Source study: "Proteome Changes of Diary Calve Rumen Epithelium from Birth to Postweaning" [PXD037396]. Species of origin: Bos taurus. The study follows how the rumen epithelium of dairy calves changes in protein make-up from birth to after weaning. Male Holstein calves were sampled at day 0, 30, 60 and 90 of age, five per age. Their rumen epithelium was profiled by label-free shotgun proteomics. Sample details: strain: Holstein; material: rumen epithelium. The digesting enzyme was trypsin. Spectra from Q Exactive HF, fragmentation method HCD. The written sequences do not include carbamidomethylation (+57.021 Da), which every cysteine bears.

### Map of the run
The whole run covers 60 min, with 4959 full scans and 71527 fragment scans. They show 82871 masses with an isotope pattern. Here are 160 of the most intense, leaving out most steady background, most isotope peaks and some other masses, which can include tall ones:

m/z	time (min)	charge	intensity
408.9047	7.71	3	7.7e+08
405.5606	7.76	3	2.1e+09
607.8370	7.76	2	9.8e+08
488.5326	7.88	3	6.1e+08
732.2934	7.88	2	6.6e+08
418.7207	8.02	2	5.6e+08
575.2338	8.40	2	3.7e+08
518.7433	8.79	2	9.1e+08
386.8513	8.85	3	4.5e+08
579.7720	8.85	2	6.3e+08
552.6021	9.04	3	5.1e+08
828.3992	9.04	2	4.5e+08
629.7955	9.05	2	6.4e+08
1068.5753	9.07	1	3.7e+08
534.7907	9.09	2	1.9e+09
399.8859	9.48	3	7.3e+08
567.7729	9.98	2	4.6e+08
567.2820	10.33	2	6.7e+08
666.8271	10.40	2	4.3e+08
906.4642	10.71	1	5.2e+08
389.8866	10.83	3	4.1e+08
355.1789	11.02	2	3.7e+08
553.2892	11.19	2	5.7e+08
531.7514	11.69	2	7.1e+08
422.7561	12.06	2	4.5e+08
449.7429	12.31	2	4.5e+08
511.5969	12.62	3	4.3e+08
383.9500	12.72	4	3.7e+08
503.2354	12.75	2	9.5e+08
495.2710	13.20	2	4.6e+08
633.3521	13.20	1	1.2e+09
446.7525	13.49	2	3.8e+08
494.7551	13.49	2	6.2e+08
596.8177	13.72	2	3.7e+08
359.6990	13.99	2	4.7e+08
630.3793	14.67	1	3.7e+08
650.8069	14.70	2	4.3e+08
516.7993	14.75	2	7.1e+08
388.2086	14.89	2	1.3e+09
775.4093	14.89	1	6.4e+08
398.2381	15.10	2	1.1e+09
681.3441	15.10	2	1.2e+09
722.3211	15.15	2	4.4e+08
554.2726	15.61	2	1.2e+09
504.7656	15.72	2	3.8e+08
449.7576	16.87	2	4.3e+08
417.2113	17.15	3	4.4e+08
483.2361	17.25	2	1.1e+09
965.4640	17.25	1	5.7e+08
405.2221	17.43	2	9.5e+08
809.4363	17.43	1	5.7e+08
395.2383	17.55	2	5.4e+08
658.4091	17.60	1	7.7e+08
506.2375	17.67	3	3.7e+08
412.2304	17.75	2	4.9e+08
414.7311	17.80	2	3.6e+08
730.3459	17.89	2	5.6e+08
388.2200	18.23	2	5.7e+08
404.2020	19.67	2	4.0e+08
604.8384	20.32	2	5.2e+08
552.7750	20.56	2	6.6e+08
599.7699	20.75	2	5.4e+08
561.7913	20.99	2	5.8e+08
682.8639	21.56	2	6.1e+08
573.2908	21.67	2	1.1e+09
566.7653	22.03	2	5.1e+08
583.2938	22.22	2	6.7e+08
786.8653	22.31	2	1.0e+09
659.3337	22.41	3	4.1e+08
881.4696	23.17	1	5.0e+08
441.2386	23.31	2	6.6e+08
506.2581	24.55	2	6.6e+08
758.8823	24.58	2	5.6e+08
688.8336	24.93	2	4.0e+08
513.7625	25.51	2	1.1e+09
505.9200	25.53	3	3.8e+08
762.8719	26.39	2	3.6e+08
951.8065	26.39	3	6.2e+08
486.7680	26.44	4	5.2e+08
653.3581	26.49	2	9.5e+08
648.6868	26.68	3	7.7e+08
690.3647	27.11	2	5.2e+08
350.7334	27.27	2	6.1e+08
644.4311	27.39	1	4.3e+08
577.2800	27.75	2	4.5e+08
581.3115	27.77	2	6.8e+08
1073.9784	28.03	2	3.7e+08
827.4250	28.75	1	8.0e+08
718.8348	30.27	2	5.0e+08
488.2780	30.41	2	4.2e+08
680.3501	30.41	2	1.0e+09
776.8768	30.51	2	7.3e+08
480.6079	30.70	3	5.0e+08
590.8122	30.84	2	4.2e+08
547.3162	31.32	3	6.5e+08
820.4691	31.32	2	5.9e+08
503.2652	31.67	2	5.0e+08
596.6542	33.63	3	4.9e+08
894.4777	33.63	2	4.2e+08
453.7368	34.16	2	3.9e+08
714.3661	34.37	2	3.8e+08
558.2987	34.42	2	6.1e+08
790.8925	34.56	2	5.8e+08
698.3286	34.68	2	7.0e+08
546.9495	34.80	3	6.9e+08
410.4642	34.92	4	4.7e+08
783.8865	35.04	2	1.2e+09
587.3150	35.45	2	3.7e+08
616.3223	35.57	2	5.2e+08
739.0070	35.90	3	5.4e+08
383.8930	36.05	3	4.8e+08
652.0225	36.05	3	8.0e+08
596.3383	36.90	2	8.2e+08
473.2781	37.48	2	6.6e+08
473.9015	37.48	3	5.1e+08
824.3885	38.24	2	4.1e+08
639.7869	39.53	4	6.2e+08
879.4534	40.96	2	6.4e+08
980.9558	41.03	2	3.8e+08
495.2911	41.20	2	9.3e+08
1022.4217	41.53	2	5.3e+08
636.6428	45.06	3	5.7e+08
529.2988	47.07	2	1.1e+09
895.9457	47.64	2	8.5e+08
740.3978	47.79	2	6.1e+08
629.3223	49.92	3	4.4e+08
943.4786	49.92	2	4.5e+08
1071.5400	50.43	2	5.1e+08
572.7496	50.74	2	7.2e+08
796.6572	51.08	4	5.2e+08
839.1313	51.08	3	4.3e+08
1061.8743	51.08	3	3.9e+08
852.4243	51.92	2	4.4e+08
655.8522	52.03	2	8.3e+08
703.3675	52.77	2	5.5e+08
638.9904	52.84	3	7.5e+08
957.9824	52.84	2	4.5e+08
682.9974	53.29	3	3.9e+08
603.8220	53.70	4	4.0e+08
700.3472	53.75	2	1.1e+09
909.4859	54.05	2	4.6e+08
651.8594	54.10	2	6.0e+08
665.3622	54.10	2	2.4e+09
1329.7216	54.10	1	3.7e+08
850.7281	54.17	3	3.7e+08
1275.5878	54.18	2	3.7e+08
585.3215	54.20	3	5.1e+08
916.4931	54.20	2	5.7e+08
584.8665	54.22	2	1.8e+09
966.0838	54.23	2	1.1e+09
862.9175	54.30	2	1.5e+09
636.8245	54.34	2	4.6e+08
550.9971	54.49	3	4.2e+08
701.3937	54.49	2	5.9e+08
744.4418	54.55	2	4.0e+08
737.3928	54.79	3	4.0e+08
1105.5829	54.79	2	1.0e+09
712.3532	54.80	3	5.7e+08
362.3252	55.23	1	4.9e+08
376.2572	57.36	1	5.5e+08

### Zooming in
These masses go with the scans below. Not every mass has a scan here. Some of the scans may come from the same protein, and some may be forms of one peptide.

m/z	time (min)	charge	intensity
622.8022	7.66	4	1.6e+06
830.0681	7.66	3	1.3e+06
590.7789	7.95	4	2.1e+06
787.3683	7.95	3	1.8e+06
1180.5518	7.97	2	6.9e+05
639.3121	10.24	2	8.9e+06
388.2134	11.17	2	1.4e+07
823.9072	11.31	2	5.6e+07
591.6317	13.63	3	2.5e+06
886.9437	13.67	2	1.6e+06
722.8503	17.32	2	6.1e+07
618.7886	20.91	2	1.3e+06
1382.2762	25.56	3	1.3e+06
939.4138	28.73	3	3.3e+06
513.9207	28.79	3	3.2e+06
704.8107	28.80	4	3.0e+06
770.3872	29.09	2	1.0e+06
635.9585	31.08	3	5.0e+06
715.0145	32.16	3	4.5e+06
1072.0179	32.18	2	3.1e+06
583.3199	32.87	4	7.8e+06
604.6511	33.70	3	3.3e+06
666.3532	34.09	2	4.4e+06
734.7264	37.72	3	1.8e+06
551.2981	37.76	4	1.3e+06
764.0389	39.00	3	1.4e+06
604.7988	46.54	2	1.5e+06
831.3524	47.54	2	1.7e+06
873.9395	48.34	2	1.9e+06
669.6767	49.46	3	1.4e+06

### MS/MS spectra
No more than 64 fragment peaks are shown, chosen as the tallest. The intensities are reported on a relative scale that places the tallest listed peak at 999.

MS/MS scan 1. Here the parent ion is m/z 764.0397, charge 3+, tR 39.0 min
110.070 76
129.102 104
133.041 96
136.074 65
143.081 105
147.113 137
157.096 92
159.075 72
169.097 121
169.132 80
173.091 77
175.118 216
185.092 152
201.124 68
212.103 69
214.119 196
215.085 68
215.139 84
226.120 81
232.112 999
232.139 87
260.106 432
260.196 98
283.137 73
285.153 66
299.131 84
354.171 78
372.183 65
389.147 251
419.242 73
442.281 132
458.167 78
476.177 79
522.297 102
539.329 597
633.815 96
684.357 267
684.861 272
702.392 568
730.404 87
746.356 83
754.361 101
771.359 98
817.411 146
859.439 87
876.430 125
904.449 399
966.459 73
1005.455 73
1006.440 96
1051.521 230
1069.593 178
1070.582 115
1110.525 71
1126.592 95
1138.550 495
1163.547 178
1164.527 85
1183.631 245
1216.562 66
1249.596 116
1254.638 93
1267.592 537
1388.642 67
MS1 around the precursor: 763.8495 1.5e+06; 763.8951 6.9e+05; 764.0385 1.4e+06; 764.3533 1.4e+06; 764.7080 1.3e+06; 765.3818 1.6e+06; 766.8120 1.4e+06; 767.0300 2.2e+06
Peak labels: [(147.113, "y1"), (260.196, "y2"), (876.430, "y8"), (1005.455, "y9"), (1163.547, "y11"), (143.081, "b2"), (214.119, "b3"), (285.153, "b4"), (372.183, "b5"), (771.359, "b10"), (129.102, "y1-H2O"), (1216.562, "y12-H2O"), (1388.642, "y14-H2O"), (354.171, "b5-H2O")]
Interpretation: AAAASAAEAGIATAGTEDSDDALLK
Probability: 90%

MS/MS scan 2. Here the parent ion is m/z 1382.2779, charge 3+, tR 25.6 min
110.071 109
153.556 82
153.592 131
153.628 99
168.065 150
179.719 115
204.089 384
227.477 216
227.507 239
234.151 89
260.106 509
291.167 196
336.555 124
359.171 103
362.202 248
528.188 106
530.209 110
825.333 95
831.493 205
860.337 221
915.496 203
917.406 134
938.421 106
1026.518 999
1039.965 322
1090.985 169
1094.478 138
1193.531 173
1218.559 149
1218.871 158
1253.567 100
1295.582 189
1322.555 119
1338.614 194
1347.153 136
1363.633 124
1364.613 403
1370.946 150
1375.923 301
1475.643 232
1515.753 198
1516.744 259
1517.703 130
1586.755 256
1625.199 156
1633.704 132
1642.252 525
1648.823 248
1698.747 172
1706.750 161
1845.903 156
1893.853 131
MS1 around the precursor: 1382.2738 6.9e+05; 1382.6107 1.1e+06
Peak labels: [(291.167, "y3"), (362.202, "y4"), (938.421, "y9"), (1039.965, "y19^2+"), (1218.559, "y22^2+"), (1475.643, "y26^2+"), (1642.252, "y29^2+"), (1706.750, "y30^2+"), (260.106, "b2"), (359.171, "b3"), (860.337, "b7"), (1094.478, "b9"), (1193.531, "b10"), (1322.555, "b11"), (1633.704, "y29-NH3^2+"), (1375.923, "precursor-NH3^3+"), (110.071, "immonium H")]
Interpretation: MQVDQEEPHVEEQQQQTPAENRVESEEMETSQAGSK at M+2
Probability: 90%

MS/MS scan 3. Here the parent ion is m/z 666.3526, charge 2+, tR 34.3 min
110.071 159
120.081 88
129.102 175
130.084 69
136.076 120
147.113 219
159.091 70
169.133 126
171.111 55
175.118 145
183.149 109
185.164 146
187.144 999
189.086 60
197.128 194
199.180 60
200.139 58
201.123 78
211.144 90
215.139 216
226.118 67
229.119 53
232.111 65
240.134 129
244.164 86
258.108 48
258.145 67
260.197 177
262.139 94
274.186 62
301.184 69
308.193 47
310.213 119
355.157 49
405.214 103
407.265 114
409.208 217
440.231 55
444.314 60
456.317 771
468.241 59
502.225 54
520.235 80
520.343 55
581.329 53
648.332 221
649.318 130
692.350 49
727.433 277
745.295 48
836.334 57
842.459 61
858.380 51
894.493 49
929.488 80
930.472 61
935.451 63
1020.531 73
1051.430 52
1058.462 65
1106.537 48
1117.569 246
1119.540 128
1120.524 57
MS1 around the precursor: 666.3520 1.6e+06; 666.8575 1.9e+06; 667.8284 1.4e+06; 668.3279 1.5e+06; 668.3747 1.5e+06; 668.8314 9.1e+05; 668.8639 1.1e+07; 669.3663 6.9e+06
Peak labels: [(147.113, "y1"), (260.197, "y2"), (444.314, "y4"), (727.433, "y7"), (842.459, "y8"), (929.488, "y9"), (1117.569, "y11"), (215.139, "b2"), (129.102, "y1-H2O"), (130.084, "y1-NH3"), (197.128, "b2-H2O"), (187.144, "a2"), (258.108, "internal-ADA"), (355.157, "internal-PADA"), (468.241, "internal-PADAL"), (581.329, "internal-PADALI")]
Interpretation: TISTSDPADALIK
Probability: 99%

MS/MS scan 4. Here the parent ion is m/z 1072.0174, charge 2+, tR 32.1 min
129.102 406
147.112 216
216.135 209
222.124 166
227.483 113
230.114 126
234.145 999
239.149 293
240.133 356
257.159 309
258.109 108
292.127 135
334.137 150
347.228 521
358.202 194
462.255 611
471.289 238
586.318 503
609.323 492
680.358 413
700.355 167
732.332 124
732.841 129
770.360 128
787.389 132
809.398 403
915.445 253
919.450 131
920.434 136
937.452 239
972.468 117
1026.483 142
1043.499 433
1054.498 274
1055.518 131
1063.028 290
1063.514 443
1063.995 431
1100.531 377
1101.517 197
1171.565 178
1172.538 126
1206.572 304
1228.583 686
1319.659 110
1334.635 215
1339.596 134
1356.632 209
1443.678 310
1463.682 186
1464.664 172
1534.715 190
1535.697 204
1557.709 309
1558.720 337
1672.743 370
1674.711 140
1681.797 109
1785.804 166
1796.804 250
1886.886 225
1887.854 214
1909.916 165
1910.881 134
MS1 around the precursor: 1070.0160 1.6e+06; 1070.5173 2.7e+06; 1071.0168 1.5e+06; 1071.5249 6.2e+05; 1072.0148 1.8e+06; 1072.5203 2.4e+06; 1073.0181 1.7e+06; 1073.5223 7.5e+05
Peak labels: [(147.112, "y1"), (234.145, "y2"), (347.228, "y3"), (462.255, "y4"), (609.323, "y5"), (680.358, "y6"), (809.398, "y7"), (937.452, "y8"), (1100.531, "y9"), (1171.565, "y10"), (1228.583, "y11"), (1356.632, "y12"), (1443.678, "y13"), (1557.709, "y14"), (1672.743, "y15"), (1785.804, "y16"), (1886.886, "y17"), (257.159, "b2"), (358.202, "b3"), (471.289, "b4"), (586.318, "b5"), (700.355, "b6"), (787.389, "b7"), (915.445, "b8"), (972.468, "b9"), (1043.499, "b10"), (1206.572, "b11"), (1334.635, "b12"), (1463.682, "b13"), (732.332, "b13^2+"), (1534.715, "b14"), (1681.797, "b15"), (1796.804, "b16"), (1909.916, "b17"), (129.102, "y1-H2O"), (216.135, "y2-H2O"), (919.450, "y8-H2O"), (920.434, "y8-NH3"), (1339.596, "y12-NH3"), (239.149, "b2-H2O"), (240.133, "b2-NH3"), (770.360, "b7-NH3"), (1026.483, "b10-NH3"), (1063.028, "precursor-H2O^2+"), (1063.514, "precursor-NH3^2+"), (230.114, "internal-QT"), (258.109, "internal-QE"), (292.127, "internal-YQ"), (334.137, "internal-AFD"), (1558.720, "y14 M+1")]
Interpretation: KQTIDNSQGAYQEAFDISK
Probability: 99%

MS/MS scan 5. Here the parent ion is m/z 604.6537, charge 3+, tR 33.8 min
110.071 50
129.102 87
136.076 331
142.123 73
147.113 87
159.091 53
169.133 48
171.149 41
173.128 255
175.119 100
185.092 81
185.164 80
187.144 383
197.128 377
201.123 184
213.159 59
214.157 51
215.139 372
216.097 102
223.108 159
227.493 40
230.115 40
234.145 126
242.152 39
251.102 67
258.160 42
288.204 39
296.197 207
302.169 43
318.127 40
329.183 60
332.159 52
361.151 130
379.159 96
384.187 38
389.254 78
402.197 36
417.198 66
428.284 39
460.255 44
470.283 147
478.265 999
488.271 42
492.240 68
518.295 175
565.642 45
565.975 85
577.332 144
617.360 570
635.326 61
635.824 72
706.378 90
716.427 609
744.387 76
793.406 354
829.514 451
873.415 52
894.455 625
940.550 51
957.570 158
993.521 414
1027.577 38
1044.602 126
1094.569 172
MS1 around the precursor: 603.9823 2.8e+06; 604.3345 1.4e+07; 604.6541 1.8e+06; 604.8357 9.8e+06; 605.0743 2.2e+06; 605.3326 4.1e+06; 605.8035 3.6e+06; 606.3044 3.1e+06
Peak labels: no assignments
Interpretation: unassigned

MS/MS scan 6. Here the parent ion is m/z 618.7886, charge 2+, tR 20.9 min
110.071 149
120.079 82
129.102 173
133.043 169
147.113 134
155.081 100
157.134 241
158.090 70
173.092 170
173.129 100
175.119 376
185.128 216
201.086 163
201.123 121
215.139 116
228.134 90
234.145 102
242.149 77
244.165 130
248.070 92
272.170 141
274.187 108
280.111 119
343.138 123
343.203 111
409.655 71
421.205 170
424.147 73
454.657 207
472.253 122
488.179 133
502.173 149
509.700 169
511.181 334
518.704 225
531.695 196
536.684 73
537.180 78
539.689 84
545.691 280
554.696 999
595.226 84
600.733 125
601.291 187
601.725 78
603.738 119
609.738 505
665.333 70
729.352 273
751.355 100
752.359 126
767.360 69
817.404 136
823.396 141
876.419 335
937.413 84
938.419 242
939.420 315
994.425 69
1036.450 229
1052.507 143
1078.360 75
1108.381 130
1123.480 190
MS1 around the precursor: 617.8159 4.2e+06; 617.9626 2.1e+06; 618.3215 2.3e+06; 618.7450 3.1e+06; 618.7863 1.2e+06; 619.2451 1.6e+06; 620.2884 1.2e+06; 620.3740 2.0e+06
Peak labels: [(175.119, "y1"), (272.170, "y2"), (472.253, "y4"), (601.291, "y5"), (729.352, "y6"), (876.419, "y7"), (1036.450, "y8"), (1123.480, "y9"), (201.123, "b2"), (158.090, "y1-NH3"), (343.138, "b3-H2O"), (173.129, "a2"), (120.079, "immonium F"), (133.043, "immonium C(cam)")]
Interpretation: LSCFQEEAPR
Probability: 99%

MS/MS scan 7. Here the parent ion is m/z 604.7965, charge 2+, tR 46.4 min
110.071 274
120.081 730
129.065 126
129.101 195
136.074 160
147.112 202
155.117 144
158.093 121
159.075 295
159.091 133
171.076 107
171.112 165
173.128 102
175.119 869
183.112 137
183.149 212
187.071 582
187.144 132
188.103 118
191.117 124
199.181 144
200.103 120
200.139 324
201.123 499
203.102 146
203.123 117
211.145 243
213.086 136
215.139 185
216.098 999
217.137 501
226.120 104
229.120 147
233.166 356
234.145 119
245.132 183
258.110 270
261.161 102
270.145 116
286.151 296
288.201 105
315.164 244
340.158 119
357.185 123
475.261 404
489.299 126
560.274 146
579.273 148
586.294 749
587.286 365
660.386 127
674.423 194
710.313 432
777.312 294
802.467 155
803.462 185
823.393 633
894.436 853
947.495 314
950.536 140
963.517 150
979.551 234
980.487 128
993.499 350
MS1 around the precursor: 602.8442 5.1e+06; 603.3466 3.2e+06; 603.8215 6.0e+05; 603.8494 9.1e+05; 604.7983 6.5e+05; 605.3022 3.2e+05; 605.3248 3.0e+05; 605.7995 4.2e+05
Peak labels: [(175.119, "y1"), (288.201, "y2"), (579.273, "y4"), (710.313, "y5"), (823.393, "y6"), (894.436, "y7"), (993.499, "y8"), (216.098, "b2"), (315.164, "b3"), (158.093, "y1-NH3"), (188.103, "a2")]
Interpretation: TNVALMCMLR
Probability: 99%

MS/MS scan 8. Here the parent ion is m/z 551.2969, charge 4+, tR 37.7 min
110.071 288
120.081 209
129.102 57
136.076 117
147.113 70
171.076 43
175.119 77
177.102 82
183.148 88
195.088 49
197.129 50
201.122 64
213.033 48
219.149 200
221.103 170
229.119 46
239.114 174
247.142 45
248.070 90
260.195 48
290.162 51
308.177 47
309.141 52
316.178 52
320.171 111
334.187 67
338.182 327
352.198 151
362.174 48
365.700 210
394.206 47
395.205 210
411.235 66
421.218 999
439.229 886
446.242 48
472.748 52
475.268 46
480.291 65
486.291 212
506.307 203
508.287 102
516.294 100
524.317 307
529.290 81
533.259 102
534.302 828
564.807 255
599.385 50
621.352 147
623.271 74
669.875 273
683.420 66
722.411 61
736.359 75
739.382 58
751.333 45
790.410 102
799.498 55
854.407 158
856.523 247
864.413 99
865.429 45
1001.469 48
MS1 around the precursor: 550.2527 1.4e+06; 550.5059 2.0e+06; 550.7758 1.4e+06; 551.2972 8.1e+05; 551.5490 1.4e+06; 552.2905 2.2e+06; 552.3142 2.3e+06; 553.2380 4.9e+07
Peak labels: [(175.119, "y1"), (365.700, "y6^2+"), (472.748, "y8^2+"), (529.290, "y9^2+"), (564.807, "y10^2+"), (621.352, "y11^2+"), (669.875, "y12^2+"), (229.119, "b2"), (623.271, "b6"), (736.359, "b7"), (864.413, "b8"), (201.122, "a2"), (110.071, "immonium H")]
Interpretation: LDAGHELQPLAIVDQRPSSR
Probability: 99%

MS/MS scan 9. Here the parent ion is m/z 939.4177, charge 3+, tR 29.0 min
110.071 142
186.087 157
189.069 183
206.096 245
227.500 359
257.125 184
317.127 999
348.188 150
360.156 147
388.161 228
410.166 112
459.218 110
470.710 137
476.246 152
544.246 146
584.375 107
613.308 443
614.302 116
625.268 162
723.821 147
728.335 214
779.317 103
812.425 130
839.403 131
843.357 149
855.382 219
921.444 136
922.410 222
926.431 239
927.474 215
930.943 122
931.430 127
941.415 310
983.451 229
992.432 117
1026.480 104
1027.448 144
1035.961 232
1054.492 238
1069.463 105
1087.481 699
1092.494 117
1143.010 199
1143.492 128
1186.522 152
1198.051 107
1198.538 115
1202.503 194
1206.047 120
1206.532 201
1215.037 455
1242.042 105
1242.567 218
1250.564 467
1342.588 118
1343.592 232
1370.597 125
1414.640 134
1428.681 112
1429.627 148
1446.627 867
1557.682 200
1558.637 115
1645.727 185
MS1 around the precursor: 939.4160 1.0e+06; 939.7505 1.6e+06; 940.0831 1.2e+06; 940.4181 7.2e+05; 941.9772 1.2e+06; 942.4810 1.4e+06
Peak labels: [(348.188, "y3"), (476.246, "y4"), (613.308, "y5"), (728.335, "y6"), (843.357, "y7"), (470.710, "y8^2+"), (1087.481, "y9"), (544.246, "y9^2+"), (1202.503, "y10"), (1446.627, "y12"), (723.821, "y12^2+"), (1645.727, "y14"), (992.432, "y17^2+"), (1035.961, "y18^2+"), (1092.494, "y19^2+"), (1143.010, "y20^2+"), (1186.522, "y21^2+"), (1215.037, "y22^2+"), (1250.564, "y23^2+"), (189.069, "b2"), (317.127, "b3"), (388.161, "b4"), (1242.567, "b13"), (1370.597, "b14"), (459.218, "y4-NH3"), (922.410, "y8-H2O"), (1069.463, "y9-H2O"), (1429.627, "y12-NH3"), (1557.682, "y13-NH3"), (1027.448, "y18-NH3^2+"), (1206.047, "y22-H2O^2+"), (1206.532, "y22-NH3^2+"), (1242.042, "y23-NH3^2+"), (186.087, "internal-GQ"), (257.125, "internal-GQA"), (360.156, "internal-PFD"), (110.071, "immonium H")]
Interpretation: MGQAGSTISNSHAQPFDFPDDHQNSK
Probability: 99%

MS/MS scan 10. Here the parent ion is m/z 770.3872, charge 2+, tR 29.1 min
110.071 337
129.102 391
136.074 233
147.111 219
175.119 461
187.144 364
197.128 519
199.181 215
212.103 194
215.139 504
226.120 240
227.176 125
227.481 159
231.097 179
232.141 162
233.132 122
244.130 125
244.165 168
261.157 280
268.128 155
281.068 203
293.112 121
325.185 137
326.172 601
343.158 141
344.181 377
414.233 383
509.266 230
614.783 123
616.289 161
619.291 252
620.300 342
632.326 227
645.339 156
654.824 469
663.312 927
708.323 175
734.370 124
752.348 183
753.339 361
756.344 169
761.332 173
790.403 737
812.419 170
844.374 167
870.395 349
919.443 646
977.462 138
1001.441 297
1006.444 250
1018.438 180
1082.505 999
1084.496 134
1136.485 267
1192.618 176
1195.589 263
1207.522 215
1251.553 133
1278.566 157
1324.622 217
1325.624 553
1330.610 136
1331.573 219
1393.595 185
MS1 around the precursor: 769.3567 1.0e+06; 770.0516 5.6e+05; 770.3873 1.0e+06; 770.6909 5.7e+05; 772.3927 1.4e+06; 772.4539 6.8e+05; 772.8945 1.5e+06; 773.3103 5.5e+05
Peak labels: [(175.119, "y1"), (632.326, "y5"), (790.403, "y7"), (919.443, "y8"), (1082.505, "y9"), (1195.589, "y10"), (1324.622, "y11"), (215.139, "b2"), (344.181, "b3"), (197.128, "b2-H2O"), (326.172, "b3-H2O"), (187.144, "a2"), (136.074, "immonium Y"), (1325.624, "y11 M+1")]
Interpretation: ITEIYEGTSEIQR at M+1
Probability: 90%
Close rivals: ITPNLMNHLCGNR (5%)
Different peptides fit this precursor.

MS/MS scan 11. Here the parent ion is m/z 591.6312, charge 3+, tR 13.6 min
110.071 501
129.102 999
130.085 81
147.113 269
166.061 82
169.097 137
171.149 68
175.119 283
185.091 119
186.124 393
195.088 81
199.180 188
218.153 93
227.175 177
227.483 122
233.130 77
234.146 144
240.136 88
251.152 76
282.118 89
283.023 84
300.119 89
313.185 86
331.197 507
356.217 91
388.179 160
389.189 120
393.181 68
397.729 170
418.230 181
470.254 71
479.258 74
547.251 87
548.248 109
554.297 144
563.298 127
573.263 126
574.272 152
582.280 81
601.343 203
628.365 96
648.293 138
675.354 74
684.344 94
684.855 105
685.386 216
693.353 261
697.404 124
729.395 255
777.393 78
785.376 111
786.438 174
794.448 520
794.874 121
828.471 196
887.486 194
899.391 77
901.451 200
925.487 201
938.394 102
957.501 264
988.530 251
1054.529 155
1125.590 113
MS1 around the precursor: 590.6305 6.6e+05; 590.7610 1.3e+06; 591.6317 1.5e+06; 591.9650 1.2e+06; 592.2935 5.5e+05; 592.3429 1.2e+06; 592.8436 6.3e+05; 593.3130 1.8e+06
Peak labels: [(147.113, "y1"), (234.146, "y2"), (331.197, "y3"), (418.230, "y4"), (628.365, "y6"), (685.386, "y7"), (786.438, "y8"), (887.486, "y9"), (988.530, "y10"), (1125.590, "y11"), (563.298, "y11^2+"), (693.353, "y13^2+"), (186.124, "b2"), (388.179, "b4"), (648.293, "b6"), (393.181, "b7^2+"), (573.263, "b11^2+"), (129.102, "y1-H2O"), (130.085, "y1-NH3"), (313.185, "y3-H2O"), (554.297, "y11-H2O^2+"), (684.344, "y13-H2O^2+"), (785.376, "y15-H2O^2+"), (169.097, "b2-NH3"), (185.091, "internal-SP"), (300.119, "internal-SDP"), (110.071, "immonium H")]
Interpretation: GKSDPYHTTTGPLSPSK
Probability: 99%
Further peaks fit a co-eluting peptide: LLEVQGSRPGK, charge 2, m/z 592.34; its peaks: b2 227.175, b3 356.217, y6 601.343, y7 729.395, y8 828.471

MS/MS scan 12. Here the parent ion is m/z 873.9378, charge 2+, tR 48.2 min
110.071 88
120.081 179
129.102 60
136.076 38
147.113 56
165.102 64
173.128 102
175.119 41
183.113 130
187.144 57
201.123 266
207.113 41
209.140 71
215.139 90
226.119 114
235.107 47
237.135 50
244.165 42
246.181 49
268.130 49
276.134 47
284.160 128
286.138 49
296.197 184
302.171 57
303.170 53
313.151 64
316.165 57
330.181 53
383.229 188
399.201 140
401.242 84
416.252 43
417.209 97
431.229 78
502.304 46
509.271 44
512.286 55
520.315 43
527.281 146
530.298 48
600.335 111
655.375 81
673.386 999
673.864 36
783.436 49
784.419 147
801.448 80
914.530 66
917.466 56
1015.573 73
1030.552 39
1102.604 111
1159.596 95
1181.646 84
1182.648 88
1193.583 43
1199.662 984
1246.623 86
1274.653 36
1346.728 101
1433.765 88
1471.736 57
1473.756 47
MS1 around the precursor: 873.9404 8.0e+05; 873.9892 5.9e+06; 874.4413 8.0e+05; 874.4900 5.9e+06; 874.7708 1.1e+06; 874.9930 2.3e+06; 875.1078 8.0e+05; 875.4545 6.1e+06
Peak labels: [(147.113, "y1"), (244.165, "y2"), (1159.596, "y10"), (1246.623, "y11"), (1471.736, "y13"), (276.134, "b2"), (129.102, "y1-H2O"), (120.081, "immonium F")]
Interpretation: FQPQSPDFLDITNPK
Probability: 90%
Further peaks fit a co-eluting peptide: VTLSFPSTLQPGTGTLK, charge 2, m/z 873.99; its peaks: b2 201.123, y7 673.386, y8 801.448, y9 914.530, y10 1015.573, y11 1102.604, y12 1199.662, y13 1346.728, y14 1433.765

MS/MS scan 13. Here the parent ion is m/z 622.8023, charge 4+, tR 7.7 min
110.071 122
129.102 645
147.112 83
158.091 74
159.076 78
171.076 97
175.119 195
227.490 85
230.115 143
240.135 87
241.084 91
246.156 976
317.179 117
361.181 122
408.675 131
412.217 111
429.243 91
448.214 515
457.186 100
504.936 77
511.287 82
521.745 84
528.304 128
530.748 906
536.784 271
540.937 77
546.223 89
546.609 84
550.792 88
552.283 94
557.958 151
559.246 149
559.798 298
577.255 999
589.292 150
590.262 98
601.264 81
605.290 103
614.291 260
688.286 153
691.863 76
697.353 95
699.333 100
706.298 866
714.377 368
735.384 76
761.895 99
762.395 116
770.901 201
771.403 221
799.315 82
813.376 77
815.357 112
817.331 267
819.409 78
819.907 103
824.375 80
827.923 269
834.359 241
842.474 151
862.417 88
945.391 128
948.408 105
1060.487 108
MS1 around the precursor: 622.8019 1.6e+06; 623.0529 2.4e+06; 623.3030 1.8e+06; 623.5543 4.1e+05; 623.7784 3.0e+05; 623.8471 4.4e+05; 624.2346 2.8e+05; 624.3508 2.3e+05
Peak labels: [(175.119, "y1"), (246.156, "y2"), (361.181, "y3"), (448.214, "y4"), (577.255, "y5"), (706.298, "y6"), (834.359, "y7"), (948.408, "y8"), (429.243, "b4"), (714.377, "b7"), (842.474, "b8"), (691.863, "b13^2+"), (735.384, "b14^2+"), (770.901, "b15^2+"), (827.923, "b16^2+"), (552.283, "b16^3+"), (158.091, "y1-NH3"), (559.246, "y5-H2O"), (688.286, "y6-H2O"), (817.331, "y7-NH3"), (408.675, "y7-H2O^2+"), (815.357, "y15-NH3^2+"), (412.217, "b4-NH3"), (511.287, "b5-NH3"), (697.353, "b7-NH3"), (761.895, "b15-H2O^2+"), (762.395, "b15-NH3^2+"), (819.409, "b16-NH3^2+"), (159.076, "internal-SA"), (230.115, "internal-TQ"), (771.403, "b15^2+ M+1"), (819.907, "b16-NH3^2+ M+1")]
Interpretation: KATQVGEKPAKDESANQEESDAR
Probability: 99%

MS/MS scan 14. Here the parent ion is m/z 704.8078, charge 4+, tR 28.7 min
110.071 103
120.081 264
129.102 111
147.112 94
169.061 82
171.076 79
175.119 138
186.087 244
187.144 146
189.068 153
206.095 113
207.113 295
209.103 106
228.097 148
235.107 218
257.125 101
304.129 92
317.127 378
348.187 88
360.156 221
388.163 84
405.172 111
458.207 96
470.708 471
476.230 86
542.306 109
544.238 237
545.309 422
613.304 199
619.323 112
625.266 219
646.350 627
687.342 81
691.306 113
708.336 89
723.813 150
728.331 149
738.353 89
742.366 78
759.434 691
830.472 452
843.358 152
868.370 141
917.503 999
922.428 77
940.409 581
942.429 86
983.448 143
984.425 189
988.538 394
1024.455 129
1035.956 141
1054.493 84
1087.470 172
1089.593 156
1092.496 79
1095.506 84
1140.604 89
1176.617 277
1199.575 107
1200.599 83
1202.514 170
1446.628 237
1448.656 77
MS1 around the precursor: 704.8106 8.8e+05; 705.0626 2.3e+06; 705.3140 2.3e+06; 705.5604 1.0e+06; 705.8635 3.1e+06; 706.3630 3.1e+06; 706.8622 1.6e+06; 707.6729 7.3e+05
The same neutral mass as scan 9, at another charge and at about the same time. Shared peaks include scan 9's y8^2+, y9, y9^2+, y10, y12, y12^2+, y18^2+ and y19^2+.
Peak labels: [(147.112, "y1"), (348.187, "y3"), (613.304, "y5"), (728.331, "y6"), (843.358, "y7"), (940.409, "y8"), (470.708, "y8^2+"), (1087.470, "y9"), (544.238, "y9^2+"), (1202.514, "y10"), (1446.628, "y12"), (723.813, "y12^2+"), (1035.956, "y18^2+"), (1092.496, "y19^2+"), (189.068, "b2"), (317.127, "b3"), (388.163, "b4"), (129.102, "y1-H2O"), (257.125, "internal-GQA"), (360.156, "internal-PFD"), (110.071, "immonium H"), (120.081, "immonium F")]
Interpretation: MGQAGSTISNSHAQPFDFPDDHQNSK
Probability: 90%

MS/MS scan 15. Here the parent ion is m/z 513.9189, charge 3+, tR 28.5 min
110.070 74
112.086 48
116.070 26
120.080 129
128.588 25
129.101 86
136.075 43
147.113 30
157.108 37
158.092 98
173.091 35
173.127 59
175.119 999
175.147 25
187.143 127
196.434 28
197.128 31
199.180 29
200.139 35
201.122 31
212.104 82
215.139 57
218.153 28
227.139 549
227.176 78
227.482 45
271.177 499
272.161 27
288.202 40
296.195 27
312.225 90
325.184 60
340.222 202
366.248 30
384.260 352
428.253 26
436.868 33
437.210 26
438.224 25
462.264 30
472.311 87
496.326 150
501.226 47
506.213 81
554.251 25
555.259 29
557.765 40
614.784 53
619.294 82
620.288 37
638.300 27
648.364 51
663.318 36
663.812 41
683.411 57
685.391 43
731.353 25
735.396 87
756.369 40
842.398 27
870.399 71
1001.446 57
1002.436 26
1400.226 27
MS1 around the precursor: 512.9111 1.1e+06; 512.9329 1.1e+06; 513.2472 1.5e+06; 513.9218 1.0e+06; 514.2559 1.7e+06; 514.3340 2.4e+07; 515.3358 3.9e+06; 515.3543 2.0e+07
Peak labels: [(175.119, "y1"), (506.213, "y4"), (619.294, "y5"), (756.369, "y6"), (870.399, "y7"), (1001.446, "y8"), (501.226, "y8^2+"), (557.765, "y9^2+"), (614.784, "y10^2+"), (663.318, "y11^2+"), (215.139, "b2"), (157.108, "y1-H2O"), (158.092, "y1-NH3"), (197.128, "b2-H2O"), (187.143, "a2"), (325.184, "internal-PNL"), (110.070, "immonium H"), (112.086, "immonium R-NH3")]
Interpretation: ITPNLMNHLCGNR
Probability: 99%

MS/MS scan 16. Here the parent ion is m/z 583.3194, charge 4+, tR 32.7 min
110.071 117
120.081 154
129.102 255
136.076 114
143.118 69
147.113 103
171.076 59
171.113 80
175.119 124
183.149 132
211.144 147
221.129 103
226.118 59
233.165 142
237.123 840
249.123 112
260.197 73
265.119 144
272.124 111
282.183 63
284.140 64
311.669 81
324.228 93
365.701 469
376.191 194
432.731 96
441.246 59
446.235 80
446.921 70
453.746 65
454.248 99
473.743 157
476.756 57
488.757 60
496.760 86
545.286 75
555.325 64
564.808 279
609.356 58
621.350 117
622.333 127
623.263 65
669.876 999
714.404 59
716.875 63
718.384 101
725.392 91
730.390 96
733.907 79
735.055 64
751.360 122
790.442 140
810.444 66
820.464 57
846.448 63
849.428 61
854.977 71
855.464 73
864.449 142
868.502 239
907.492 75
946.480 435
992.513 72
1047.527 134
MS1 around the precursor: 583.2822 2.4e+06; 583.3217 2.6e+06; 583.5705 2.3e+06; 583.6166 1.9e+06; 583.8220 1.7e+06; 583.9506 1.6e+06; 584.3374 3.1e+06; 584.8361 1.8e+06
Compared with scan 8, the neutral mass is about 128.09 Da heavier. The peaks in common include scan 8's y1, y6^2+, y10^2+, y11^2+ and y12^2+. Shifted by that mass: scan 8's b7 to 864.449 (b8 here), b8 to 992.513 (b9 here).
Peak labels: [(175.119, "y1"), (446.235, "y4"), (730.390, "y6"), (365.701, "y6^2+"), (564.808, "y10^2+"), (621.350, "y11^2+"), (669.876, "y12^2+"), (446.921, "y12^3+"), (733.907, "y13^2+"), (790.442, "y14^2+"), (854.977, "y15^2+"), (622.333, "b6"), (311.669, "b6^2+"), (376.191, "b7^2+"), (864.449, "b8"), (432.731, "b8^2+"), (992.513, "b9"), (496.760, "b9^2+"), (545.286, "b10^2+"), (725.392, "y13-NH3^2+"), (846.448, "b8-H2O"), (183.149, "internal-PL-CO"), (211.144, "internal-PL"), (226.118, "internal-QP"), (272.124, "internal-PSS"), (282.183, "internal-PLA"), (609.356, "internal-PLAIVD"), (110.071, "immonium H")]
Interpretation: KLDAGHELQPLAIVDQRPSSR
Probability: 90%

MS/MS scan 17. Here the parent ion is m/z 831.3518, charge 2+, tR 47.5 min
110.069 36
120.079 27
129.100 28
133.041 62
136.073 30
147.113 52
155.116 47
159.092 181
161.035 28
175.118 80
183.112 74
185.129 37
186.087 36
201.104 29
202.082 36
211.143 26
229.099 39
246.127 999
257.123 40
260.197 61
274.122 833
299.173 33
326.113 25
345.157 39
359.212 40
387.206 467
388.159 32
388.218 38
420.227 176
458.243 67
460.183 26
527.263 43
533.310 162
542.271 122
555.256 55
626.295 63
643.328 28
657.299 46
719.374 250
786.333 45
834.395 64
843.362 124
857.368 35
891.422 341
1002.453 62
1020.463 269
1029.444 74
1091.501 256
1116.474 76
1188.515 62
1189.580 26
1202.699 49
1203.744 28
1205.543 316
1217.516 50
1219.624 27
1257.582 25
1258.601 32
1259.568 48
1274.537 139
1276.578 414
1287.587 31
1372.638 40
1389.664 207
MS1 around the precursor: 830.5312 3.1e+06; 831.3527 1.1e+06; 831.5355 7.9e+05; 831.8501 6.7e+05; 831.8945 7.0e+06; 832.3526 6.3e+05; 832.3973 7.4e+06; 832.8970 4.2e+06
Peak labels: [(175.118, "y1"), (542.271, "y4"), (657.299, "y5"), (786.333, "y6"), (843.362, "y7"), (1029.444, "y8"), (1116.474, "y9"), (1217.516, "y10"), (1274.537, "y11"), (202.082, "b2"), (388.159, "b3"), (120.079, "immonium F"), (136.073, "immonium Y"), (159.092, "immonium W")]
Interpretation: NSWGTSWGEN(deam)GYFR
Probability: 90%

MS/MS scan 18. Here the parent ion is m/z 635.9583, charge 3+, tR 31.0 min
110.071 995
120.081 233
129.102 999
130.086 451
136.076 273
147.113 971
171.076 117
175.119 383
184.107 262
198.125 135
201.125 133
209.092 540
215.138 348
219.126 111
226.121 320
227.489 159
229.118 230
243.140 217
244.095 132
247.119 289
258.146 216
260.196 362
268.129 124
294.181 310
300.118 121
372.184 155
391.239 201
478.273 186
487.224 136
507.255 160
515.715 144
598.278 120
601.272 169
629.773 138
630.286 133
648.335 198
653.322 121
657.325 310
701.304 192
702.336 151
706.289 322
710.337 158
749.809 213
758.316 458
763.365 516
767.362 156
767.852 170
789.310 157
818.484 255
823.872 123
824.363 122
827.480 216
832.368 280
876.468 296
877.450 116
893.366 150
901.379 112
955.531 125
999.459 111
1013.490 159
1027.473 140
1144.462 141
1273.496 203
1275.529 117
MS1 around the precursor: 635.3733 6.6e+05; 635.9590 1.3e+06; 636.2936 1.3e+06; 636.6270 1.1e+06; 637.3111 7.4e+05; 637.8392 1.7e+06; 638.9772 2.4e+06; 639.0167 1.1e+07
Peak labels: [(147.113, "y1"), (260.196, "y2"), (391.239, "y3"), (648.335, "y6"), (763.365, "y7"), (1013.490, "y9"), (507.255, "y9^2+"), (710.337, "y12^2+"), (767.852, "y13^2+"), (832.368, "y14^2+"), (372.184, "b3"), (487.224, "b4"), (893.366, "b7"), (515.715, "b8^2+"), (629.773, "b10^2+"), (758.316, "b13^2+"), (129.102, "y1-H2O"), (130.086, "y1-NH3"), (226.121, "b2-NH3"), (749.809, "b13-NH3^2+"), (630.286, "precursor-NH3^3+"), (201.125, "internal-LD-CO"), (229.118, "internal-LD"), (244.095, "internal-DQ"), (258.146, "internal-KE"), (110.071, "immonium H"), (136.076, "immonium Y")]
Interpretation: NKEDQYDHLDAADMLK
Probability: 99%

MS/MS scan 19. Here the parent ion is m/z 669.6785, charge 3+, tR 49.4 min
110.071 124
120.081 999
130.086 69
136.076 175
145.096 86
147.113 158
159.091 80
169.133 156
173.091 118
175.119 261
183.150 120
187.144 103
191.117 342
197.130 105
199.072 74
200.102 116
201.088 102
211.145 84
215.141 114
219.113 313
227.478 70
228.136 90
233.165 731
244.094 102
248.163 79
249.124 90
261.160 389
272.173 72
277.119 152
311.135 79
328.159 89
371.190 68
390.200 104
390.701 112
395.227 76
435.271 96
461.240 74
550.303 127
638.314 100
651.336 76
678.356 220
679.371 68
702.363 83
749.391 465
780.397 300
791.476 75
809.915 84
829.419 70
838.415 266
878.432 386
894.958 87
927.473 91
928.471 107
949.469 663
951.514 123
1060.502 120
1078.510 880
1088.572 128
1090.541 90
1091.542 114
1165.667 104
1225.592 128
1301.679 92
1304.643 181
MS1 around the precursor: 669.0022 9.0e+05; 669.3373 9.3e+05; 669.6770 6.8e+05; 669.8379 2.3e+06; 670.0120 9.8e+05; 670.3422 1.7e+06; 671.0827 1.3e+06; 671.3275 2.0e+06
Peak labels: [(147.113, "y1"), (248.163, "y2"), (395.227, "y3"), (638.314, "y5"), (951.514, "y8"), (1088.572, "y9"), (1304.643, "y11"), (702.363, "y12^2+"), (809.915, "y14^2+"), (838.415, "y15^2+"), (894.958, "y16^2+"), (219.113, "b2"), (749.391, "b14^2+"), (130.086, "y1-NH3"), (829.419, "y15-H2O^2+"), (191.117, "a2"), (110.071, "immonium H"), (120.081, "immonium F")]
Interpretation: FAIGSQVSEHSIIQDFTK
Probability: 99%

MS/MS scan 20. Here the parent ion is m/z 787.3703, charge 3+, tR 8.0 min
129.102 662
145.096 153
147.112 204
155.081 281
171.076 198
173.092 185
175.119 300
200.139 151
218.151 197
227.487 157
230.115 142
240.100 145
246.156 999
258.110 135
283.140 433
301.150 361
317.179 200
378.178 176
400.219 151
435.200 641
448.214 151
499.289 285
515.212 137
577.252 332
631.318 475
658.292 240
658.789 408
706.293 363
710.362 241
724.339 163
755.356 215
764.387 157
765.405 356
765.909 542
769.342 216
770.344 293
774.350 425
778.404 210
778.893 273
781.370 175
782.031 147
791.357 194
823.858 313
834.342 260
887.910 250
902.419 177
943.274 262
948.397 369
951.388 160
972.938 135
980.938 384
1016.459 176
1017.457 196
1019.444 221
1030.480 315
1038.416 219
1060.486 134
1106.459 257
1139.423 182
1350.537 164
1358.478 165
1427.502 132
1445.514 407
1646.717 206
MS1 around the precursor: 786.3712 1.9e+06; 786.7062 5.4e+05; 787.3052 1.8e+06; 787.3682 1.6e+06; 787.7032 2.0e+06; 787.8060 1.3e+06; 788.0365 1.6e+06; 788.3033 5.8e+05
Against scan 13, the neutral mass is about 128.09 Da lighter. Shared peaks include scan 13's y1, y2, y4, y5, y6 and y8. Moved by the same mass: that scan's b4 to 301.150 (b3 here).
Peak labels: [(175.119, "y1"), (246.156, "y2"), (448.214, "y4"), (577.252, "y5"), (706.293, "y6"), (948.397, "y8"), (1019.444, "y9"), (1106.459, "y10"), (1350.537, "y12"), (1646.717, "y15"), (823.858, "y15^2+"), (887.910, "y16^2+"), (980.938, "y18^2+"), (1030.480, "y19^2+"), (173.092, "b2"), (301.150, "b3"), (400.219, "b4"), (155.081, "b2-H2O"), (283.140, "b3-H2O"), (755.356, "b15-NH3^2+"), (145.096, "a2"), (781.370, "precursor-H2O^3+")]
Interpretation: ATQVGEKPAKDESANQEESDAR
Probability: 99%
Further peaks fit a co-eluting peptide: KSCCSCCPVGCAK, charge 2, m/z 787.30; its peaks: y1 147.112, y2 218.151, y3 378.178, y4 435.200, y6 631.318, y7 791.357, y8 951.388, y9 1038.416, y11 1358.478, b12 1427.502, y12 1445.514

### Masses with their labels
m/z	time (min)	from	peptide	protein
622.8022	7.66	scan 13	KATQVGEKPAKDESANQEESDAR	VASP
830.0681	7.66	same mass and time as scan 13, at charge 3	KATQVGEKPAKDESANQEESDAR	VASP
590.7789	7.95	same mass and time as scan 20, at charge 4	ATQVGEKPAKDESANQEESDAR	VASP
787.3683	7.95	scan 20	ATQVGEKPAKDESANQEESDAR	VASP
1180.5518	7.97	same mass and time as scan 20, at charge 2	ATQVGEKPAKDESANQEESDAR	VASP
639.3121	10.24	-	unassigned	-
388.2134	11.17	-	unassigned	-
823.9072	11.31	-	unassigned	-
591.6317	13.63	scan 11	GKSDPYHTTTGPLSPSK	GJA1
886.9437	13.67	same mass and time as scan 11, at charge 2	GKSDPYHTTTGPLSPSK	GJA1
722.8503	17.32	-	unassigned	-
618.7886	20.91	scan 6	LSCFQEEAPR	ECM1
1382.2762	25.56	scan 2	MQVDQEEPHVEEQQQQTPAENRVESEEMETSQAGSK at M+2	HSPA4
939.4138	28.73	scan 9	MGQAGSTISNSHAQPFDFPDDHQNSK	GJA1
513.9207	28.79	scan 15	ITPNLMNHLCGNR	ECM1
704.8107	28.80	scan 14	MGQAGSTISNSHAQPFDFPDDHQNSK	GJA1
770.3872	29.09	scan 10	ITEIYEGTSEIQR at M+1	ACADS
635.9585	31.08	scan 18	NKEDQYDHLDAADMLK	HSPA4
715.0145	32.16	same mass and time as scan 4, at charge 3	KQTIDNSQGAYQEAFDISK	YWHAQ
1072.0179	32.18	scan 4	KQTIDNSQGAYQEAFDISK	YWHAQ
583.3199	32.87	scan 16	KLDAGHELQPLAIVDQRPSSR	GJA1
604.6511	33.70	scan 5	unassigned	-
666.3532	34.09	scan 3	TISTSDPADALIK	MTDH
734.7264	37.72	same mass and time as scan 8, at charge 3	LDAGHELQPLAIVDQRPSSR	GJA1
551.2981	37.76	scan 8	LDAGHELQPLAIVDQRPSSR	GJA1
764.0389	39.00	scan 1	AAAASAAEAGIATAGTEDSDDALLK	PSMD4
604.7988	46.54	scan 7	TNVALMCMLR	SNRNP200
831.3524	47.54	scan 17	NSWGTSWGEN(deam)GYFR	CTSC
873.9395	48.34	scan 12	FQPQSPDFLDITNPK	UFD1
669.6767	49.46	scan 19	FAIGSQVSEHSIIQDFTK	MCM5

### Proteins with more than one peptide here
- Scans 2 and 18: 2 peptides of Heat shock 70 kDa protein 4 (HSPA4, E1BBY7). These scans cover residues 522-557 and 718-733 of its 840 residues.
- Scans 6 and 15: 2 peptides of Extracellular matrix protein 1 (ECM1, A0ABI0P3X9). These scans cover residues 301-310 and 451-463 of its 574 residues.
- Scans 8, 9, 11, 14 and 16: 4 peptides of Gap junction alpha-1 protein (GJA1, P18246). These scans cover residues 243-259 and 321-367 of its 383 residues.
- Scans 13 and 20: 2 peptides of Vasodilator-stimulated phosphoprotein (VASP, Q2TA49). These scans cover residues 279-301 of its 383 residues.